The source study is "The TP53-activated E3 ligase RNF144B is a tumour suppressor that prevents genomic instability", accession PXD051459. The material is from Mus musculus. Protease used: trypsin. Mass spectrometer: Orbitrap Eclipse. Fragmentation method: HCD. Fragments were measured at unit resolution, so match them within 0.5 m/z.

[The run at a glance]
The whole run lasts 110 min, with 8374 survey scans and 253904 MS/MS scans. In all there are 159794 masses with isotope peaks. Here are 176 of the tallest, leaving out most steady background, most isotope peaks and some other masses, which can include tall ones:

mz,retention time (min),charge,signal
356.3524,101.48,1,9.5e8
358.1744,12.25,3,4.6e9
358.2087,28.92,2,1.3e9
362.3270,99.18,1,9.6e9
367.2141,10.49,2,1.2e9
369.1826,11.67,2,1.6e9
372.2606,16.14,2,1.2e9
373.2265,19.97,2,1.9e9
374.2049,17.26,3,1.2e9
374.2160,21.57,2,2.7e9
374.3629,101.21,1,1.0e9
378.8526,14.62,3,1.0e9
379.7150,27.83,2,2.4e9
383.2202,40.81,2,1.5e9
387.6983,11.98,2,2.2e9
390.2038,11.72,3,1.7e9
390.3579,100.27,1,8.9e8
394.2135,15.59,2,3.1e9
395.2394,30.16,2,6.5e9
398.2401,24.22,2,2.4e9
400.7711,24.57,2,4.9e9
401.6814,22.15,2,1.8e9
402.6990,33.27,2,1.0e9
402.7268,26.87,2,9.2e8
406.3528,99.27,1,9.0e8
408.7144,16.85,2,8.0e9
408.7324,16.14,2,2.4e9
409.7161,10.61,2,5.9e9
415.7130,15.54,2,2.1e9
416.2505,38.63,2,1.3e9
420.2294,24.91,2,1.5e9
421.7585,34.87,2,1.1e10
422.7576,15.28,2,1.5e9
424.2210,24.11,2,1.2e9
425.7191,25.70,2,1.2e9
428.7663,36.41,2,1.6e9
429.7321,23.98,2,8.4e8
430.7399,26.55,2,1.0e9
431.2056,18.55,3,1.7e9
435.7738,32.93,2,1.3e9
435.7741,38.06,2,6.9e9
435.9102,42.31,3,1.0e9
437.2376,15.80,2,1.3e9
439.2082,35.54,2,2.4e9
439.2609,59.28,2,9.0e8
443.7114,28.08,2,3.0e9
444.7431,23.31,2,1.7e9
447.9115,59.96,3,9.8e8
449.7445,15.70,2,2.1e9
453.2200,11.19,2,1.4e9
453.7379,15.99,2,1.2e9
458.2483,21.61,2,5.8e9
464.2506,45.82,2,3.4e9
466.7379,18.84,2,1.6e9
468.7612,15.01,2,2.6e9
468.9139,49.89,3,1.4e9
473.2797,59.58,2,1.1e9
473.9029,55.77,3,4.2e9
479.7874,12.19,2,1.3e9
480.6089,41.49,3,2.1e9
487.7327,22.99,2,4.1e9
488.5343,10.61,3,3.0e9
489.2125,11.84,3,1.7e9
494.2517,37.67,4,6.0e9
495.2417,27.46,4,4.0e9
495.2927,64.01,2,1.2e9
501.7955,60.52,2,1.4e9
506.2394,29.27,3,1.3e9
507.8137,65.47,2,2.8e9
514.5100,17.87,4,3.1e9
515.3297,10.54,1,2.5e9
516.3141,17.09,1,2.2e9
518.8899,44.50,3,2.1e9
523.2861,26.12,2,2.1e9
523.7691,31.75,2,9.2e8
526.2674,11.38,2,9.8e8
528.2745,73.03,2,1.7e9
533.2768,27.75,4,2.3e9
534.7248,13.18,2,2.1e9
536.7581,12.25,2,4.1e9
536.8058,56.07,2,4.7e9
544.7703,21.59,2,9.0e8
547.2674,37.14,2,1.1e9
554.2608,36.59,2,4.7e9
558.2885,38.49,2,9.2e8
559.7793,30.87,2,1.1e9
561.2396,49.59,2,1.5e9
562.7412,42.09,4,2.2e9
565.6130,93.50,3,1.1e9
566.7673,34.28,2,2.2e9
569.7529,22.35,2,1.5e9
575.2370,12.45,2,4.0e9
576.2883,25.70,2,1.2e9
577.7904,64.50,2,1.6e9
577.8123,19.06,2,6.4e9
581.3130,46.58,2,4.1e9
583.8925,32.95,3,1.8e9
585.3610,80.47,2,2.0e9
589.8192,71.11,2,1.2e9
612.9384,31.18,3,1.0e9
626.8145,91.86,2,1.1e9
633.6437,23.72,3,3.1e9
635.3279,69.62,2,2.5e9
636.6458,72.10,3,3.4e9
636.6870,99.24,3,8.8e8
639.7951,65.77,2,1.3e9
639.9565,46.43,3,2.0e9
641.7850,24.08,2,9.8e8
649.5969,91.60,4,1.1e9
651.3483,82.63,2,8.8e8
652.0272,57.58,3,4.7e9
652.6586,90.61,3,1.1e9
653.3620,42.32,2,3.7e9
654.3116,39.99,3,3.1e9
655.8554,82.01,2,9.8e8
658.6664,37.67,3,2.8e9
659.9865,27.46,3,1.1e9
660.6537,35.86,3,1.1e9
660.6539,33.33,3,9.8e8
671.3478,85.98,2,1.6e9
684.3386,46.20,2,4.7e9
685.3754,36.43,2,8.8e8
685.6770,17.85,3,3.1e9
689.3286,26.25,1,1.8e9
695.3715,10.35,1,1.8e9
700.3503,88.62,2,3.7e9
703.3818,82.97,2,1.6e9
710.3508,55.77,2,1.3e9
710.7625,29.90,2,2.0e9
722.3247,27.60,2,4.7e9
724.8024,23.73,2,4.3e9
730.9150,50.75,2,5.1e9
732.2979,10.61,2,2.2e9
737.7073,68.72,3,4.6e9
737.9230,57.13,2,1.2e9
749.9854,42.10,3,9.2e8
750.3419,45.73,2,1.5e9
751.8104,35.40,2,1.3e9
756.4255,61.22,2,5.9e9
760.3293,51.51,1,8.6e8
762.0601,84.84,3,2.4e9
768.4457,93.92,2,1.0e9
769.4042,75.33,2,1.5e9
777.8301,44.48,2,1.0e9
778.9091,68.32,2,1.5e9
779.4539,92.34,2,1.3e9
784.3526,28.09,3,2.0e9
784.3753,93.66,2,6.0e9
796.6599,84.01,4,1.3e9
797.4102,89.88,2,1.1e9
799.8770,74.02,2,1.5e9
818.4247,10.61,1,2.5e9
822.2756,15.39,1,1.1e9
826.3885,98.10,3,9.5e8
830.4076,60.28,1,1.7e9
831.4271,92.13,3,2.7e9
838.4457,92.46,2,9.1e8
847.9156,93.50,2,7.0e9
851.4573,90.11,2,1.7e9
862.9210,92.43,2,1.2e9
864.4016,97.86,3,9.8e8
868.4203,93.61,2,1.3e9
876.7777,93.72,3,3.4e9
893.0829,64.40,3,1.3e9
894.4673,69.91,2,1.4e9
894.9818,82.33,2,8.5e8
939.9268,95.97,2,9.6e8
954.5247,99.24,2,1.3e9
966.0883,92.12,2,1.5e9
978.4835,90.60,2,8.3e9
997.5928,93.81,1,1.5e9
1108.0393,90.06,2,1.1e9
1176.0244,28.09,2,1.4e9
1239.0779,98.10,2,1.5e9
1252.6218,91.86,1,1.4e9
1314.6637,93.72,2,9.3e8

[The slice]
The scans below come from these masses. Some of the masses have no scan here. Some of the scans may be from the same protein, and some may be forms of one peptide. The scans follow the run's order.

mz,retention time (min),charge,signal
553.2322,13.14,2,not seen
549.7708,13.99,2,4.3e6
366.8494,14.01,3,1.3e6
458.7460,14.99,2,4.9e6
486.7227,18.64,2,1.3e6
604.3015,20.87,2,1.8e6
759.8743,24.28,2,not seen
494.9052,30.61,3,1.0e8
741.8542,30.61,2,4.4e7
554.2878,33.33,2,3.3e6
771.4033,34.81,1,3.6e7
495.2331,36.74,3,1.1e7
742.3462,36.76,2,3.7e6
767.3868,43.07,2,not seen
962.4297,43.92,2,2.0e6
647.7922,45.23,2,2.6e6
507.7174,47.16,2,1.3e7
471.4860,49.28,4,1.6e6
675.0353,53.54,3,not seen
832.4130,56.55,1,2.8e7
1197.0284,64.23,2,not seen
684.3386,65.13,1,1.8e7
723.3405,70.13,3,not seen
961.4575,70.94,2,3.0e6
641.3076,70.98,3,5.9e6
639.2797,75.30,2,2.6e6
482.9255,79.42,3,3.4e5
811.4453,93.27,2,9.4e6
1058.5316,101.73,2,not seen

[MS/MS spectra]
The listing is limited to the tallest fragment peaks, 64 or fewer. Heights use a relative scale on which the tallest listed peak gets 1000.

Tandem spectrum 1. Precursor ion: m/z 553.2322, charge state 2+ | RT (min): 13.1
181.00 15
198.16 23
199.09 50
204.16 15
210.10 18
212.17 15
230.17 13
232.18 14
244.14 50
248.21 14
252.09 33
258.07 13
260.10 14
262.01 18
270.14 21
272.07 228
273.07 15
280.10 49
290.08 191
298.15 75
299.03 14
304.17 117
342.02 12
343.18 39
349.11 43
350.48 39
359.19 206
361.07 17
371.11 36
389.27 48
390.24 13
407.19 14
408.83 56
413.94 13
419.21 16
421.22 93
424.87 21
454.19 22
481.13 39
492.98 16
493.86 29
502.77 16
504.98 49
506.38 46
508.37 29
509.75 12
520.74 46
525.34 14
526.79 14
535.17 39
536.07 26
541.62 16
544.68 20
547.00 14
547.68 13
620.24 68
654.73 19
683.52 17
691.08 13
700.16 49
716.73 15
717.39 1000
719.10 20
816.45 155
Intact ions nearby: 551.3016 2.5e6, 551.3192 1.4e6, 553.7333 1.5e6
Best hit: EC(cam)VPNSN(deam)ER
Estimated confidence: fairly confident, 95%
Close rivals: none found
Source protein: Serotransferrin (TF, Q29443, Bos taurus), a common contaminant
What each peak is:
  272.07 b2-H2O
  290.08 b2
  304.17 y2
  359.19 y6 2+
  371.11 b3-H2O
  389.27 b3
  390.24 b3 isotope
  408.83 y7 2+
  506.38 y4
  620.24 y5
  717.39 y6
  816.45 y7

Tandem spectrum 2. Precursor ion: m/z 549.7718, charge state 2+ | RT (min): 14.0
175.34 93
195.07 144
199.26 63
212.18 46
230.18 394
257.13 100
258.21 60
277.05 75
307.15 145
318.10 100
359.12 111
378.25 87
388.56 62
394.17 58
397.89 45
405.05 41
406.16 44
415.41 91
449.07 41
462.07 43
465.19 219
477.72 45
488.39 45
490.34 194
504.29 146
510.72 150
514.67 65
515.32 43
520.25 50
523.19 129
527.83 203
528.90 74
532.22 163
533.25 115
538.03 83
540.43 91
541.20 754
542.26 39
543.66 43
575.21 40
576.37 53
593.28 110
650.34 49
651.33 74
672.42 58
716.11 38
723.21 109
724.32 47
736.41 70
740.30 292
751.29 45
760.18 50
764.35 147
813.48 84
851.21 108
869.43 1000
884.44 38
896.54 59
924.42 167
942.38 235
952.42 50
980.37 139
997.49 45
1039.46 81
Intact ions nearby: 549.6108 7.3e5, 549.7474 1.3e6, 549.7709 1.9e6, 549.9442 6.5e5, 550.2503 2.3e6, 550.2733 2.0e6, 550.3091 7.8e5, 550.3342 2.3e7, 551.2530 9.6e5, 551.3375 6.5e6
Best hit: REYTTIC(cam)R
Estimated confidence: fairly confident, 90%
Close rivals: none found
Source protein: Interferon-inducible double-stranded RNA-dependent protein kinase activator A (Prkra, Q9WTX2)
What each peak is:
  175.34 y1
  318.10 y2-NH3
  449.07 b3
  532.22 b4-H2O or y4-NH3
  541.20 prec-H2O 2+
  650.34 y5
  651.33 b5
  736.41 a6
  764.35 b6
  813.48 y6
  924.42 b7
  942.38 y7

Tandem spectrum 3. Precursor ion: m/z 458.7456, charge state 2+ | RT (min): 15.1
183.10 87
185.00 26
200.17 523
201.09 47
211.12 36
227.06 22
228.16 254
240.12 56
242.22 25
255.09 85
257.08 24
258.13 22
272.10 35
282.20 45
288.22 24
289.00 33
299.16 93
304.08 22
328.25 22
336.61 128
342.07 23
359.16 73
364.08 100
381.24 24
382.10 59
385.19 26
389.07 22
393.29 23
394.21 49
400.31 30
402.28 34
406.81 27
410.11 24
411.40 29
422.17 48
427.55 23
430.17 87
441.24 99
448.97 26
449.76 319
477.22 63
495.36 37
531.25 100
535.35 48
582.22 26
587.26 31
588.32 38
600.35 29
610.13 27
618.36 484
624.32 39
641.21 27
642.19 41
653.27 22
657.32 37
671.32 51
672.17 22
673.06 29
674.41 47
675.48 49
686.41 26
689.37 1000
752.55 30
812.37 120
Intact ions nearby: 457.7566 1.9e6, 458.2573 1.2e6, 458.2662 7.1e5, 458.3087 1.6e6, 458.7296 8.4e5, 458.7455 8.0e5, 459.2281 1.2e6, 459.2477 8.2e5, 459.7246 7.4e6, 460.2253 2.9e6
Best hit: NLASTASPR
Estimated confidence: confident, 99%
Close rivals: none found
Source protein: CTTNBP2 N-terminal-like protein (Cttnbp2nl, Q99LJ0)
What each peak is:
  200.17 a2
  211.12 b2-NH3
  228.16 b2
  255.09 y2-NH3
  272.10 y2
  282.20 b3-NH3
  299.16 b3
  359.16 y3
  430.17 y4
  449.76 prec-H2O 2+
  531.25 y5
  600.35 y6-H2O
  618.36 y6
  671.32 y7-H2O
  672.17 y7-H2O isotope
  689.37 y7

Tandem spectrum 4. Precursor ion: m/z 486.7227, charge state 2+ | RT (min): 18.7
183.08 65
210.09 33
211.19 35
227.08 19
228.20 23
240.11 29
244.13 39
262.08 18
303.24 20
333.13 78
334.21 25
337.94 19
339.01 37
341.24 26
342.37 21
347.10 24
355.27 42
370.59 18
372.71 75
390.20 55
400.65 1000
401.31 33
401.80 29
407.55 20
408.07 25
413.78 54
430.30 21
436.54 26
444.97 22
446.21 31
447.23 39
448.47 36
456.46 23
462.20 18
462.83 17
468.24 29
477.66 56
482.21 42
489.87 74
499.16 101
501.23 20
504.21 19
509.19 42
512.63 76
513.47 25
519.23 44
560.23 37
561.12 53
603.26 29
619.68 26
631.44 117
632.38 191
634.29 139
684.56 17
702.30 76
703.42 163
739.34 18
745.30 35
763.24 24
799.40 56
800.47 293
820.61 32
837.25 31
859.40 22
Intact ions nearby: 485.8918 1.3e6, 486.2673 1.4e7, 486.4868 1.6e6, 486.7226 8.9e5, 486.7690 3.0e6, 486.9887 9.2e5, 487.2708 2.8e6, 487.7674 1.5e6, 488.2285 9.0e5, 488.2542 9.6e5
Best hit: (pyro)-QVQDESQR
Estimated confidence: leaning, 80%
Close rivals: none found
Source protein: Plectin (Plec, Q9QXS1), if the peptide is right
What each peak is:
  183.08 a2
  211.19 b2
  303.24 y2
  339.01 b3
  390.20 y3
  519.23 y4
  634.29 y5
  745.30 y6-NH3

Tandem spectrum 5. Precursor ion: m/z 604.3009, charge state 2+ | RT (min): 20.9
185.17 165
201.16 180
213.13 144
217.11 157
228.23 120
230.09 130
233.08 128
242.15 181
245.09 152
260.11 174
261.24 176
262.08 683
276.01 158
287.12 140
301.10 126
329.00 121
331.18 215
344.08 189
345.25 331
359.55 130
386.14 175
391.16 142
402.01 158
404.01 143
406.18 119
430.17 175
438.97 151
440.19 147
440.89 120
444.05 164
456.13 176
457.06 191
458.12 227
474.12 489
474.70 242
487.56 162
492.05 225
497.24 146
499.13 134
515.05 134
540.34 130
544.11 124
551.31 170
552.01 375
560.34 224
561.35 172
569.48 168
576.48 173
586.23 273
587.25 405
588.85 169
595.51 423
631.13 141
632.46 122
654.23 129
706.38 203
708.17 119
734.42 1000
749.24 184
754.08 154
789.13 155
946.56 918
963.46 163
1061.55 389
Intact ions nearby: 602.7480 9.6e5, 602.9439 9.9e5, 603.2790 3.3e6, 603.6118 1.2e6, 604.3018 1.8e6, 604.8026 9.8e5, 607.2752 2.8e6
Best hit: RTEAYLPDDK
Estimated confidence: fairly confident, 95%
Close rivals: none found
Source protein: Protein transport protein Sec16A (Sec16a, E9QAT4)
What each peak is:
  230.09 a2
  245.09 y2-NH3
  262.08 y2
  430.17 a4
  458.12 b4
  474.12 y4
  587.25 y5
  595.51 prec-H2O 2+
  734.42 b6
  946.56 b8
  1061.55 b9

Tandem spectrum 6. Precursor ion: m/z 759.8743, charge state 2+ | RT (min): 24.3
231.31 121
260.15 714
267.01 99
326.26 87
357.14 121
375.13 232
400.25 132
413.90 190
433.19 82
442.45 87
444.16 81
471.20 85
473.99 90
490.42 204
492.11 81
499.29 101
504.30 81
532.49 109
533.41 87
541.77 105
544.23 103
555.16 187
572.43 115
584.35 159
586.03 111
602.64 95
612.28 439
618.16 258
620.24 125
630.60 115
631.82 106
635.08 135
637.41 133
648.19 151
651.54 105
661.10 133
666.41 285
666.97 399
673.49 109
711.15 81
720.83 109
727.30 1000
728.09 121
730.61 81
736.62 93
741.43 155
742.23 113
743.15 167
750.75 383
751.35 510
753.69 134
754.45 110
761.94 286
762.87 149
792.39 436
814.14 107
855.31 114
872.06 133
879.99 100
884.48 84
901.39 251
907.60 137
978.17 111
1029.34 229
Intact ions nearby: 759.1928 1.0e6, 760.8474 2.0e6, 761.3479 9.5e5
Best hit: RGGEVLDSSQDDIK
Estimated confidence: confident, 99%
Close rivals: none found
Source protein: ATP-dependent clpX-like chaperone, mitochondrial (Clpx, Q9JHS4)
What each peak is:
  260.15 y2
  357.14 y3-H2O
  375.13 y3
  400.25 b4
  471.20 a5
  499.29 b5
  584.35 a6
  612.28 b6
  618.16 y5
  727.30 b7
  750.75 prec-H2O 2+
  792.39 y7
  901.39 b9
  1029.34 b10

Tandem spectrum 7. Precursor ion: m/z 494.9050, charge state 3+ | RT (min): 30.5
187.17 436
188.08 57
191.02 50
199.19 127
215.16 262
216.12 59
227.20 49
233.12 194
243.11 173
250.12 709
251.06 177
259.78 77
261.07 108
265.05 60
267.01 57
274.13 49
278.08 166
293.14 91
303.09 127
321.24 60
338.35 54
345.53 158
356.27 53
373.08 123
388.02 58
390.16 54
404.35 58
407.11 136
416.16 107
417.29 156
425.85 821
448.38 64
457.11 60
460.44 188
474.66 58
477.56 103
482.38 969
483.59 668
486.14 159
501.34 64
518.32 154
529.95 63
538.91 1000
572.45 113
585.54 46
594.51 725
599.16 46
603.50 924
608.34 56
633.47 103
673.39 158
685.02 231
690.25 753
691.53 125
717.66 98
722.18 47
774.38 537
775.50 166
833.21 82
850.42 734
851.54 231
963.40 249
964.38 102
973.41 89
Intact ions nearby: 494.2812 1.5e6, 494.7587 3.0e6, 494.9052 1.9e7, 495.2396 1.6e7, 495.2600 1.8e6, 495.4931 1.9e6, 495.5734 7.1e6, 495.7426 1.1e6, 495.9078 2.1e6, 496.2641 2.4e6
Best hit: NYELLC(cam)GDNTRK
Estimated confidence: confident, 99%
Close rivals: none found
Source protein: Serotransferrin (TF, Q29443, Bos taurus), a common contaminant
What each peak is:
  250.12 a2
  259.78 y4 2+
  261.07 b2-NH3
  278.08 b2
  303.09 y2
  345.53 y6 2+
  390.16 b3-NH3
  404.35 y3
  407.11 b3
  425.85 y7 2+ or b7 2+
  457.11 y11 3+
  482.38 y8 2+
  501.34 y4-NH3
  518.32 y4
  538.91 y9 2+
  603.50 y10 2+
  633.47 y5 or b5
  685.02 y11 2+
  690.25 y6
  850.42 y7 or b7
  963.40 y8
  964.38 y8 isotope

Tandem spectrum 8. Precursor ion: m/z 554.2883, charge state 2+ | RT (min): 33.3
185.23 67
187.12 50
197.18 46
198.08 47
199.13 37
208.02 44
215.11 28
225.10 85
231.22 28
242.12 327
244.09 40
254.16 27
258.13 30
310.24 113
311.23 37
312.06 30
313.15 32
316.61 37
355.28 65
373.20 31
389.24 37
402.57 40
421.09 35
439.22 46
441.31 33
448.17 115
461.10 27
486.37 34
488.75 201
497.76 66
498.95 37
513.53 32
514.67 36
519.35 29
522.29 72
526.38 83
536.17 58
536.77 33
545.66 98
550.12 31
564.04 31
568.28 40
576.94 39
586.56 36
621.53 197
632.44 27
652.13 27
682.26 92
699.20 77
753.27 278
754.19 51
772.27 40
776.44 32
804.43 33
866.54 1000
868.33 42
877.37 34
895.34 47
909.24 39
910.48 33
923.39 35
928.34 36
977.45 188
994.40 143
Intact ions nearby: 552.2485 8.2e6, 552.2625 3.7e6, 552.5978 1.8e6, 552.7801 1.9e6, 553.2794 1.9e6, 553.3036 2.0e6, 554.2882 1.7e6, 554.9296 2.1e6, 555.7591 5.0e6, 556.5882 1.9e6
Best hit: IQLANEEYK
Estimated confidence: confident, 99%
Close rivals: none found
Source protein: Vacuolar ATPase assembly protein VMA12 (Vma12, Q5SYH2)
What each peak is:
  225.10 b2-NH3
  242.12 b2
  310.24 y2
  355.28 b3
  439.22 y3
  488.75 y8-H2O 2+
  522.29 b5-H2O
  568.28 y4
  682.26 y5
  753.27 y6
  754.19 y6 isotope
  866.54 y7
  977.45 y8-NH3
  994.40 y8

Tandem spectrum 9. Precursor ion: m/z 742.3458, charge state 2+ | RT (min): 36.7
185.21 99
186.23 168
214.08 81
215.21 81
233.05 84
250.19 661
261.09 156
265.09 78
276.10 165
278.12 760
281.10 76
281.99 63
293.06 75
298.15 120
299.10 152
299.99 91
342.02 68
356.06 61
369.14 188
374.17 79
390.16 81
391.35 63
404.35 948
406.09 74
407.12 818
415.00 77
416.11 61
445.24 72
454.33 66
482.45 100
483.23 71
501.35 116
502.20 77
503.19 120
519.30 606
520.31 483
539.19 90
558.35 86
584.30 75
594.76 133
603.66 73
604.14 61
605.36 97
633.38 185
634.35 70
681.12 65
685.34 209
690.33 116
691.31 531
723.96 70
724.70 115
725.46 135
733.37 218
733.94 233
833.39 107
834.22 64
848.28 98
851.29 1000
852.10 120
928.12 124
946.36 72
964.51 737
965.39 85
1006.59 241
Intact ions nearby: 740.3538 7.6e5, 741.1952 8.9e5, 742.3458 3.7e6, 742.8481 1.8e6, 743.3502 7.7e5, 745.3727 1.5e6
Against scan 7, the neutral mass is about 0.98 Da heavier. Recurring here: scan 7's b2, b3, y3, y9 2+ and y11 2+.
Best hit: NYELLC(cam)GDN(deam)TRK
Estimated confidence: confident, 99%
Close rivals: none found
Source protein: Serotransferrin (TF, Q29443, Bos taurus), a common contaminant
What each peak is:
  250.19 a2
  261.09 b2-NH3
  278.12 b2
  390.16 b3-NH3
  404.35 y3
  407.12 b3
  501.35 y4-H2O
  503.19 b4-NH3
  519.30 y4
  539.19 y9 2+
  605.36 a5
  633.38 b5
  634.35 y5
  685.34 y11 2+
  691.31 y6
  733.37 prec-H2O 2+
  833.39 b7-NH3 or y7-H2O
  851.29 y7
  852.10 y7 isotope
  946.36 y8-H2O
  964.51 y8

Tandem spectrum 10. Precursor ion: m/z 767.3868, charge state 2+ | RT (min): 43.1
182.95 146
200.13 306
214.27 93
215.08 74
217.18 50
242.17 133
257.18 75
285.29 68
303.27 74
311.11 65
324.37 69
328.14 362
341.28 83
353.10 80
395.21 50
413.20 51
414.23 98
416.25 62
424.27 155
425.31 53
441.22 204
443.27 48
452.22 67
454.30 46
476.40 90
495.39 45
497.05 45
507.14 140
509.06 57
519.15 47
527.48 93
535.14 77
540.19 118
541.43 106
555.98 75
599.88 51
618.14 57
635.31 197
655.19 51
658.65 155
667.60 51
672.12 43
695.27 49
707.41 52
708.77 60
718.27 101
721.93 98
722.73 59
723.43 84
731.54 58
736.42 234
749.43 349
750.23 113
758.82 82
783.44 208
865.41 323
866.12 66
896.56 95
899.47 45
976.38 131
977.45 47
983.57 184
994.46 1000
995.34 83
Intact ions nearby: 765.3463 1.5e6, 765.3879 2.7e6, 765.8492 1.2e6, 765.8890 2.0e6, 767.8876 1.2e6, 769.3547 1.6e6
Best hit: AQQLVEETQGFQR
Estimated confidence: confident, 99%
Close rivals: none found
Source protein: Plectin (Plec, Q9QXS1)
What each peak is:
  182.95 b2-NH3
  200.13 b2
  303.27 y2
  311.11 b3-NH3
  328.14 b3
  413.20 a4
  424.27 b4-NH3 or y7-H2O 2+
  441.22 b4
  507.14 y4
  540.19 b5
  635.31 y5
  718.27 y6-H2O
  736.42 y6
  865.41 y7
  899.47 b8
  976.38 y8-H2O
  994.46 y8
  995.34 y8 isotope

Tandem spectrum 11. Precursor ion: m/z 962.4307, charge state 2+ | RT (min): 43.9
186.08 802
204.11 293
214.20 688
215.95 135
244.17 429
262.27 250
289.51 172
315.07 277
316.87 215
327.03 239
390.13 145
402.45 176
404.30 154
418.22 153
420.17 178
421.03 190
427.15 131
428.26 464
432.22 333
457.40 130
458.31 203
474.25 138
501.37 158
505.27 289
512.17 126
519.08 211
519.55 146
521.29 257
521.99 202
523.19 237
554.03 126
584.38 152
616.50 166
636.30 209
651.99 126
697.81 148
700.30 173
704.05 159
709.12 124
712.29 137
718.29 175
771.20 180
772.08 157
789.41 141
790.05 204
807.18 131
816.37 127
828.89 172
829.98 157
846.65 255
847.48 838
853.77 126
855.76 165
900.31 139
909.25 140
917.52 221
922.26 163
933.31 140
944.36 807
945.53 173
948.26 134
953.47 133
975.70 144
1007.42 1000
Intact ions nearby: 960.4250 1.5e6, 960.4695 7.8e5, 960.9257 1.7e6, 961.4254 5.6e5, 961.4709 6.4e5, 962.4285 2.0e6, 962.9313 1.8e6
Best hit: NVTC(cam)QDAQC(cam)GGTLSDLGK
Estimated confidence: confident, 99%
Close rivals: none found
Source protein: Vacuolar ATPase assembly protein VMA12 (Vma12, Q5SYH2)
What each peak is:
  186.08 a2
  204.11 y2
  214.20 b2
  315.07 b3
  432.22 y4
  519.08 y5
  700.30 b6-H2O
  718.29 b6
  771.20 b7-H2O
  789.41 b7
  847.48 y9
  900.31 b8-NH3
  917.52 b8
  953.47 prec-H2O 2+
  1007.42 y10

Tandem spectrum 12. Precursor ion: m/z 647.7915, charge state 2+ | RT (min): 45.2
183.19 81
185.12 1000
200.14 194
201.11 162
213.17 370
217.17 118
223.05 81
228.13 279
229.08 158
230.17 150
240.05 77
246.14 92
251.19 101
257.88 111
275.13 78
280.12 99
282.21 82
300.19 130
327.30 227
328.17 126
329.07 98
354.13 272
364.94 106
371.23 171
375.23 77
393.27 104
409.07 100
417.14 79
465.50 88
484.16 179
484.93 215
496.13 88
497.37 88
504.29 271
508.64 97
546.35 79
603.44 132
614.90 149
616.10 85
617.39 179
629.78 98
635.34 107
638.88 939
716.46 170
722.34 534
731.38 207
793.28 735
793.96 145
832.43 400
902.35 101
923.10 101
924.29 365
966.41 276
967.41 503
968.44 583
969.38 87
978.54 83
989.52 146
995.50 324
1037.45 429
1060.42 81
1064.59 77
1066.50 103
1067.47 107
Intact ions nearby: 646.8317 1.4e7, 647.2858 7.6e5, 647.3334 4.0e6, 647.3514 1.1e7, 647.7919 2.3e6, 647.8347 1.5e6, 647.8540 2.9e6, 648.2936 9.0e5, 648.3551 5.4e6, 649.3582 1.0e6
Best hit: QELMASMEEAR
Estimated confidence: confident, 99%
Close rivals: none found
Source protein: Plectin (Plec, Q9QXS1)
What each peak is:
  228.13 y2-H2O
  240.05 b2-H2O
  246.14 y2
  354.13 b3-NH3
  371.23 b3
  375.23 y3
  484.16 b4-H2O
  504.29 y4
  635.34 y5
  638.88 prec-H2O 2+
  722.34 y6
  793.28 y7
  902.35 b8-H2O
  924.29 y8
  1037.45 y9

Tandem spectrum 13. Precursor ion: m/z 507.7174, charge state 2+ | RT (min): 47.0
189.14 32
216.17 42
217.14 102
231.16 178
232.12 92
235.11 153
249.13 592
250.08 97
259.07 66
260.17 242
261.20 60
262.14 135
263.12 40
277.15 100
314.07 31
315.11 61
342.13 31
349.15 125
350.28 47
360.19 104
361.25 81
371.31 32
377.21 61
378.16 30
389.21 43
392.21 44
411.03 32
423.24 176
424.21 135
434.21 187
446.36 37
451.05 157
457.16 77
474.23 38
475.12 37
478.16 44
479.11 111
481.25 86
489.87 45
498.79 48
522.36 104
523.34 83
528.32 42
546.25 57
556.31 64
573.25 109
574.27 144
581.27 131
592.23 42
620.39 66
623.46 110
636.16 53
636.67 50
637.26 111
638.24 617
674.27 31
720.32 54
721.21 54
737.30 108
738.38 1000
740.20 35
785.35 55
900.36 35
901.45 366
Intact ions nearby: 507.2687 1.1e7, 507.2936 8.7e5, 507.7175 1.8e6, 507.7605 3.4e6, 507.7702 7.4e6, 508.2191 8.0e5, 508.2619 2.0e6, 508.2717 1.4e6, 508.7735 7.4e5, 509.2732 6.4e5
Best hit: unidentified

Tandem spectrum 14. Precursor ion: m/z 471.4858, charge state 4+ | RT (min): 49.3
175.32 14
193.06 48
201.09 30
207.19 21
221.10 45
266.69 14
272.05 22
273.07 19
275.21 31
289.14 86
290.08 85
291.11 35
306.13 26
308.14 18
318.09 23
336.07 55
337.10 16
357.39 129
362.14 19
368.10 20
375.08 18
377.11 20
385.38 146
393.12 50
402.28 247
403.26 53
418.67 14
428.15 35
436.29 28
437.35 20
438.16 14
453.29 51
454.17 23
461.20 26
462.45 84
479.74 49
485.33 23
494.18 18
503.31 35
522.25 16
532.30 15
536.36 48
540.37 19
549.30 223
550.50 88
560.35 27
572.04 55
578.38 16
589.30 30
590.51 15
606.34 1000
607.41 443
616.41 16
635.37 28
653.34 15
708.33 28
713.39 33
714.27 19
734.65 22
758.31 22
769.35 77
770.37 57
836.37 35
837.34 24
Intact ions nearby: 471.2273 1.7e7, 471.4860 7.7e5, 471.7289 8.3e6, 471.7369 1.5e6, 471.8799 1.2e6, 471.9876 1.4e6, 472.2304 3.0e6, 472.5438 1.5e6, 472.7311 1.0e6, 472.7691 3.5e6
Best hit: ELHVVYALSHVC(cam)GQDR
Estimated confidence: fairly confident, 90%
Close rivals: none found
Source protein: Ras GTPase-activating protein 1 (Rasa1, E9PYG6)
What each peak is:
  479.74 y8 2+
  536.36 y9 2+
  560.35 b5-H2O
  635.37 y5

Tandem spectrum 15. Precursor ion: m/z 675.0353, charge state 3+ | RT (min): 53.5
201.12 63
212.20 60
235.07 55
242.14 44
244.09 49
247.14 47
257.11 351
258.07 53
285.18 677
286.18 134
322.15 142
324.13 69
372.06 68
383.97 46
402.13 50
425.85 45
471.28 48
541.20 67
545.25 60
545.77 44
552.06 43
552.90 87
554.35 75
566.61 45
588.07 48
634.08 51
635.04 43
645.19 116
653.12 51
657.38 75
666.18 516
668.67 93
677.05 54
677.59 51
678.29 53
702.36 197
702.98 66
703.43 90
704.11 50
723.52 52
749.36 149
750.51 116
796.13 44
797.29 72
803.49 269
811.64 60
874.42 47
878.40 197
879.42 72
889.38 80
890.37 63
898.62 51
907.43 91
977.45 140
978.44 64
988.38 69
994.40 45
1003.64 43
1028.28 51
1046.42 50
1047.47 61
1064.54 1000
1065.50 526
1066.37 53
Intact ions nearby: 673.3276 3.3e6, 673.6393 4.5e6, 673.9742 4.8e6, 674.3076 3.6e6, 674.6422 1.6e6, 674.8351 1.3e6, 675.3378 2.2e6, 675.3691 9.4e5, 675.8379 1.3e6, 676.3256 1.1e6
Best hit: LVANHVASDISLTGGSVVQR
Estimated confidence: fairly confident, 90%
Close rivals: none found
Source protein: Protein sel-1 homolog 1 (Sel1l, Q9Z2G6)
What each peak is:
  285.18 y2-H2O
  554.35 b11 2+
  645.19 y6
  702.36 y7
  803.49 y8
  811.64 b17 2+
  889.38 b9-H2O
  907.43 b9

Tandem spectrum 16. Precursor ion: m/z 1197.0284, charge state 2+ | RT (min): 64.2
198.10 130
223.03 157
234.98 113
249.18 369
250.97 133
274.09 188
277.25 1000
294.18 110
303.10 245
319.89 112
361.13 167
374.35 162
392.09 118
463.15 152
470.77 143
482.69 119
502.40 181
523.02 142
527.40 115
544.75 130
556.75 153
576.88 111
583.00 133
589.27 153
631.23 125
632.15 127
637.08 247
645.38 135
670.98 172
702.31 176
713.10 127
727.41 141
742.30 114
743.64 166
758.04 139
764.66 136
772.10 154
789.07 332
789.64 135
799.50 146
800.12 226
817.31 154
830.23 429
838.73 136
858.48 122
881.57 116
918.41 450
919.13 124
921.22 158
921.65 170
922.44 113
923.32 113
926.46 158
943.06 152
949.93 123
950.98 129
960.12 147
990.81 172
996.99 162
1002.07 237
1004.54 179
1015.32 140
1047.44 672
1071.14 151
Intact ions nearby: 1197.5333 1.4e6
Best hit: YLYSSADQSSLMEESAEQAQR
Estimated confidence: confident, 99%
Close rivals: none found
Source protein: Dynamin-2 (Dnm2, P39054)
What each peak is:
  249.18 a2
  277.25 b2
  303.10 y2
  374.35 y3
  502.40 y4
  527.40 b4
  631.23 y5
  702.31 y6
  789.07 y7
  918.41 y8
  1015.32 b9
  1047.44 y9

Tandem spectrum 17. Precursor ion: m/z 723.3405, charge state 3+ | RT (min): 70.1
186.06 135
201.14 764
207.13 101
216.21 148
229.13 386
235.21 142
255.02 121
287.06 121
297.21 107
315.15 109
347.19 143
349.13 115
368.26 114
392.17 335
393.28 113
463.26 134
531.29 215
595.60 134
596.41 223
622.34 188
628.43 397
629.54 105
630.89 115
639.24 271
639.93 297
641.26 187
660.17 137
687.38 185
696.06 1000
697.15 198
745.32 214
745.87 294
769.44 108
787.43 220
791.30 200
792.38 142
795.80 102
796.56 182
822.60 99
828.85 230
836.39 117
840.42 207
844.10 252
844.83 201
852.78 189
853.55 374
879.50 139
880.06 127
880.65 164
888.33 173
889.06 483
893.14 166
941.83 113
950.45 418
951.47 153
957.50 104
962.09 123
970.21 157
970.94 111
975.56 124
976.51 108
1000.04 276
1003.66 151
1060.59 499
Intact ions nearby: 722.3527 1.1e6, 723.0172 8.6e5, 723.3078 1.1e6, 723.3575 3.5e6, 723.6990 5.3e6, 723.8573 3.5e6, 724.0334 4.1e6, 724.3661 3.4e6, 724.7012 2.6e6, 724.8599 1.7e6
Best hit: TNQDDSLDSKSSLPTDESVK isolated at M+2
Estimated confidence: confident, 98%
Close rivals: none found
Source protein: Protein sel-1 homolog 1 (Sel1l, Q9Z2G6)
What each peak is:
  216.21 b2
  229.13 y2-NH3
  639.24 y12 2+
  852.78 b16 2+
  888.33 y8
  957.50 y9-H2O
  975.56 y9

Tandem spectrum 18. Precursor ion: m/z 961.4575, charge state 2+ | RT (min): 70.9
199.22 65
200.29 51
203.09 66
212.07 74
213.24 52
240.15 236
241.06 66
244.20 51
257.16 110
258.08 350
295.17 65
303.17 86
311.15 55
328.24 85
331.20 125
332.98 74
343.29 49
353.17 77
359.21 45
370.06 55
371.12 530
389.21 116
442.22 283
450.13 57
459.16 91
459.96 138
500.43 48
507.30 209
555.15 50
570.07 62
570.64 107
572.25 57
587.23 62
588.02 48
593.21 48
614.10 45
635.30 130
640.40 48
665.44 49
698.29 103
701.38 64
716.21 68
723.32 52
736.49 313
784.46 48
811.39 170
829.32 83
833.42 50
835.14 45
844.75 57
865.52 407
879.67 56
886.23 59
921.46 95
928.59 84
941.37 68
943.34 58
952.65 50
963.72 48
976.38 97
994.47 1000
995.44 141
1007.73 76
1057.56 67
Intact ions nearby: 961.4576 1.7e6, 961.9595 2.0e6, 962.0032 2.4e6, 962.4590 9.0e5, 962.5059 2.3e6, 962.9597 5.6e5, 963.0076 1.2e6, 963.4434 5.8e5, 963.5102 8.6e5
Against scan 10, this peptide measures about 388.14 Da heavier. Recurring here: scan 10's y2, y4, y5, y6, y7 and y8. Shifted by that mass: that scan's b3 to 716.21 (b6 here), b4 to 829.32 (b7 here), b5 to 928.59 (b8 here).
Best hit: EQMAQQLVEETQGFQR
Estimated confidence: confident, 99%
Close rivals: none found
Source protein: Plectin (Plec, Q9QXS1)
What each peak is:
  240.15 b2-H2O
  258.08 b2
  303.17 y2
  371.12 b3-H2O
  389.21 b3
  442.22 b4-H2O
  450.13 y3
  507.30 y4
  635.30 y5
  698.29 b6-H2O
  716.21 b6
  736.49 y6
  811.39 b7-H2O
  829.32 b7
  865.52 y7
  928.59 b8
  976.38 y8-H2O
  994.47 y8
  995.44 y8 isotope
  1057.56 b9

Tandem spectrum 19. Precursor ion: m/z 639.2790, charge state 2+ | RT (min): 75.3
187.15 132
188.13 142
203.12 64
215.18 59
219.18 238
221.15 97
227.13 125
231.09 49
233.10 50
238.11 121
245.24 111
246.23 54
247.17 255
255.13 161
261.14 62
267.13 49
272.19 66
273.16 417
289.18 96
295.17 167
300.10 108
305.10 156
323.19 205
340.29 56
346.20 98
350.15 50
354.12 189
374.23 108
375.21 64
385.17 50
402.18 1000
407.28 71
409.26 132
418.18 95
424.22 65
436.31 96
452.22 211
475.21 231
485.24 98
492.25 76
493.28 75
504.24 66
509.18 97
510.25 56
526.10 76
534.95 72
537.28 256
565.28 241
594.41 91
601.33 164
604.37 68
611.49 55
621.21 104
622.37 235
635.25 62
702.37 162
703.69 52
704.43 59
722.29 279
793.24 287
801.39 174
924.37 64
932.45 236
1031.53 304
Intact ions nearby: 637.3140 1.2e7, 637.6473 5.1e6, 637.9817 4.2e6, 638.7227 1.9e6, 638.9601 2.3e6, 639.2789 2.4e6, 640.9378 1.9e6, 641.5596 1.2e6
Against scan 12, the neutral mass is about 17.03 Da lighter. The peaks in common include that scan's y4, y5, y6, y7 and y8. Shifted by that mass: scan 12's b3 to 354.12.
Best hit: (pyro)-QELMASMEEAR
Estimated confidence: fairly confident, 90%
Close rivals: none found
Source protein: Plectin (Plec, Q9QXS1)
What each peak is:
  354.12 b3
  485.24 b4
  504.24 y4
  635.25 y5
  722.29 y6
  793.24 y7
  924.37 y8

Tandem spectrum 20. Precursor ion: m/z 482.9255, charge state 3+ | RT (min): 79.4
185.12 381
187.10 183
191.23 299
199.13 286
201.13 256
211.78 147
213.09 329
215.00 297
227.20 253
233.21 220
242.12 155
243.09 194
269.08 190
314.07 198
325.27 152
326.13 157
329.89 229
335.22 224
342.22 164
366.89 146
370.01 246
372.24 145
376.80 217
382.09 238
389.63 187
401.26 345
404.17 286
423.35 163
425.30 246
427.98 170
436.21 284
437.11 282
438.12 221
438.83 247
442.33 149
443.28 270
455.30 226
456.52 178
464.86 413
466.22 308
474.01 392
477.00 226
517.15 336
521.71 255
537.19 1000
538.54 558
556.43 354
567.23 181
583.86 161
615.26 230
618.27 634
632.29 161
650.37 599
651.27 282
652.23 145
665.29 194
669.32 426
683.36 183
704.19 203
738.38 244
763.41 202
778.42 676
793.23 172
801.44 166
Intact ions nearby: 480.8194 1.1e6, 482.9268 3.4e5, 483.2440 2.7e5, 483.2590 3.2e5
Best hit: LESLLLC(cam)TLNDR
Estimated confidence: confident, 99%
Close rivals: none found
Source protein: Ras GTPase-activating protein 1 (Rasa1, E9PYG6)
What each peak is:
  243.09 b2
  335.22 b6 2+
  389.63 y6 2+
  404.17 y3
  443.28 b4
  466.22 b8 2+
  517.15 y4
  556.43 b5
  618.27 y5
  669.32 b6
  778.42 y6

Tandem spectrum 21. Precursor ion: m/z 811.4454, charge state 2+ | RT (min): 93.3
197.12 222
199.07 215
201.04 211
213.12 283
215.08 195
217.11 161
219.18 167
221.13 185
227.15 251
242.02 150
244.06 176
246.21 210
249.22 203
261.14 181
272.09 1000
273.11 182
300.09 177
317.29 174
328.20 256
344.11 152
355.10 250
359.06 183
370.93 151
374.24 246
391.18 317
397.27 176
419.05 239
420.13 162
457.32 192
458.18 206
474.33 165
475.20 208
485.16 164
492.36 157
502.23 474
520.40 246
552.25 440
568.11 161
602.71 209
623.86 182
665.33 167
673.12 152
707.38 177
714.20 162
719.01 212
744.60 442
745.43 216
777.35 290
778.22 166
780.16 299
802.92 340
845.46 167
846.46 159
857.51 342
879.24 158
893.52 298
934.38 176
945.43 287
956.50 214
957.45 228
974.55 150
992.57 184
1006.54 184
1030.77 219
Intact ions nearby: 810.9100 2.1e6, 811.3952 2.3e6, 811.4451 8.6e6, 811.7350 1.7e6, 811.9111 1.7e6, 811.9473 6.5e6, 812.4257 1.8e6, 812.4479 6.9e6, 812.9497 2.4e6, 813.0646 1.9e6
Best hit: unidentified

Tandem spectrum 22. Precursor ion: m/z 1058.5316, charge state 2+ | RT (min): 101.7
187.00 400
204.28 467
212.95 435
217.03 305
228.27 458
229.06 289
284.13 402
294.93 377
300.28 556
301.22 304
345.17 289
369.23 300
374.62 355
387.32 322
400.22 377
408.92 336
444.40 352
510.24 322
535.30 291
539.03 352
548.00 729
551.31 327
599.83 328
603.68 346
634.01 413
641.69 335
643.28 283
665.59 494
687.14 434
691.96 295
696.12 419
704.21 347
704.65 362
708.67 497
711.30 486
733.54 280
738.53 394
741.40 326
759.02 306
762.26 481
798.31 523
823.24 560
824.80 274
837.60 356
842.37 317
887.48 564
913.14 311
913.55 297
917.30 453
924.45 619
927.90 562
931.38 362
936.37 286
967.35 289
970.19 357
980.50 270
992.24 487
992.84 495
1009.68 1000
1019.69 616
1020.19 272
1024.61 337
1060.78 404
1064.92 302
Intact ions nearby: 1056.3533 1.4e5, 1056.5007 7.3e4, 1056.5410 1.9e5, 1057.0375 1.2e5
Best hit: no peptide assigned

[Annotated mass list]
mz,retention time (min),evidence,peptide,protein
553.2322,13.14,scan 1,EC(cam)VPNSN(deam)ER,"TF of Bos taurus, a contaminant"
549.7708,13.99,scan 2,REYTTIC(cam)R,Prkra
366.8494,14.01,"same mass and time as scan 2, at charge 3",REYTTIC(cam)R,Prkra
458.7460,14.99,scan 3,NLASTASPR,Cttnbp2nl
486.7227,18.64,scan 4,(pyro)-QVQDESQR (uncertain),"Plec, if the peptide is right"
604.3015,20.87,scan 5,RTEAYLPDDK,Sec16a
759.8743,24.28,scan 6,RGGEVLDSSQDDIK,Clpx
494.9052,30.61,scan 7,NYELLC(cam)GDNTRK,"TF of Bos taurus, a contaminant"
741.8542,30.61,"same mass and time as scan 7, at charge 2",NYELLC(cam)GDNTRK,"TF of Bos taurus, a contaminant"
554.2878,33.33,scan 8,IQLANEEYK,Vma12
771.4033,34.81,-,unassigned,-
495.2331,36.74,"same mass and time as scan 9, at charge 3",NYELLC(cam)GDN(deam)TRK,"TF of Bos taurus, a contaminant"
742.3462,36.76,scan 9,NYELLC(cam)GDN(deam)TRK,"TF of Bos taurus, a contaminant"
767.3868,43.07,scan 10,AQQLVEETQGFQR,Plec
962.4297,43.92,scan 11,NVTC(cam)QDAQC(cam)GGTLSDLGK,Vma12
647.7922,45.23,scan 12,QELMASMEEAR,Plec
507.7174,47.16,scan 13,unassigned,-
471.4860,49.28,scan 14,ELHVVYALSHVC(cam)GQDR,Rasa1
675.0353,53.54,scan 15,LVANHVASDISLTGGSVVQR,Sel1l
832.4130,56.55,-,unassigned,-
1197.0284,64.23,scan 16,YLYSSADQSSLMEESAEQAQR,Dnm2
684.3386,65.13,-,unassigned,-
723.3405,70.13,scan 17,TNQDDSLDSKSSLPTDESVK isolated at M+2,Sel1l
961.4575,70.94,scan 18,EQMAQQLVEETQGFQR,Plec
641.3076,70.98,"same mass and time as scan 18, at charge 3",EQMAQQLVEETQGFQR,Plec
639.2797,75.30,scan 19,(pyro)-QELMASMEEAR,Plec
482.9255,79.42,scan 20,LESLLLC(cam)TLNDR,Rasa1
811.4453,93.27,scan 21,unassigned,-
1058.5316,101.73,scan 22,unassigned,-

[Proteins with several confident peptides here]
- Scans 1, 7 and 9: 2 peptides of Serotransferrin (TF, Q29443, Bos taurus), a common contaminant. These scans cover residues 245-256 and 531-539 of its 704 residues.
- Scans 8 and 11: 2 peptides of Vacuolar ATPase assembly protein VMA12 (Vma12, Q5SYH2). These scans cover residues 108-116 and 121-138 of its 208 residues.
- Scans 10, 12, 18 and 19: 3 peptides of Plectin (Plec, Q9QXS1). These scans cover residues 2496-2511 and 2691-2701 of its 4691 residues. Scan 4 may belong here too.
- Scans 14 and 20: 2 peptides of Ras GTPase-activating protein 1 (Rasa1, E9PYG6). These scans cover residues 725-740 and 756-767 of its 1038 residues.
- Scans 15 and 17: 2 peptides of Protein sel-1 homolog 1 (Sel1l, Q9Z2G6). These scans cover residues 28-47 and 316-335 of its 790 residues.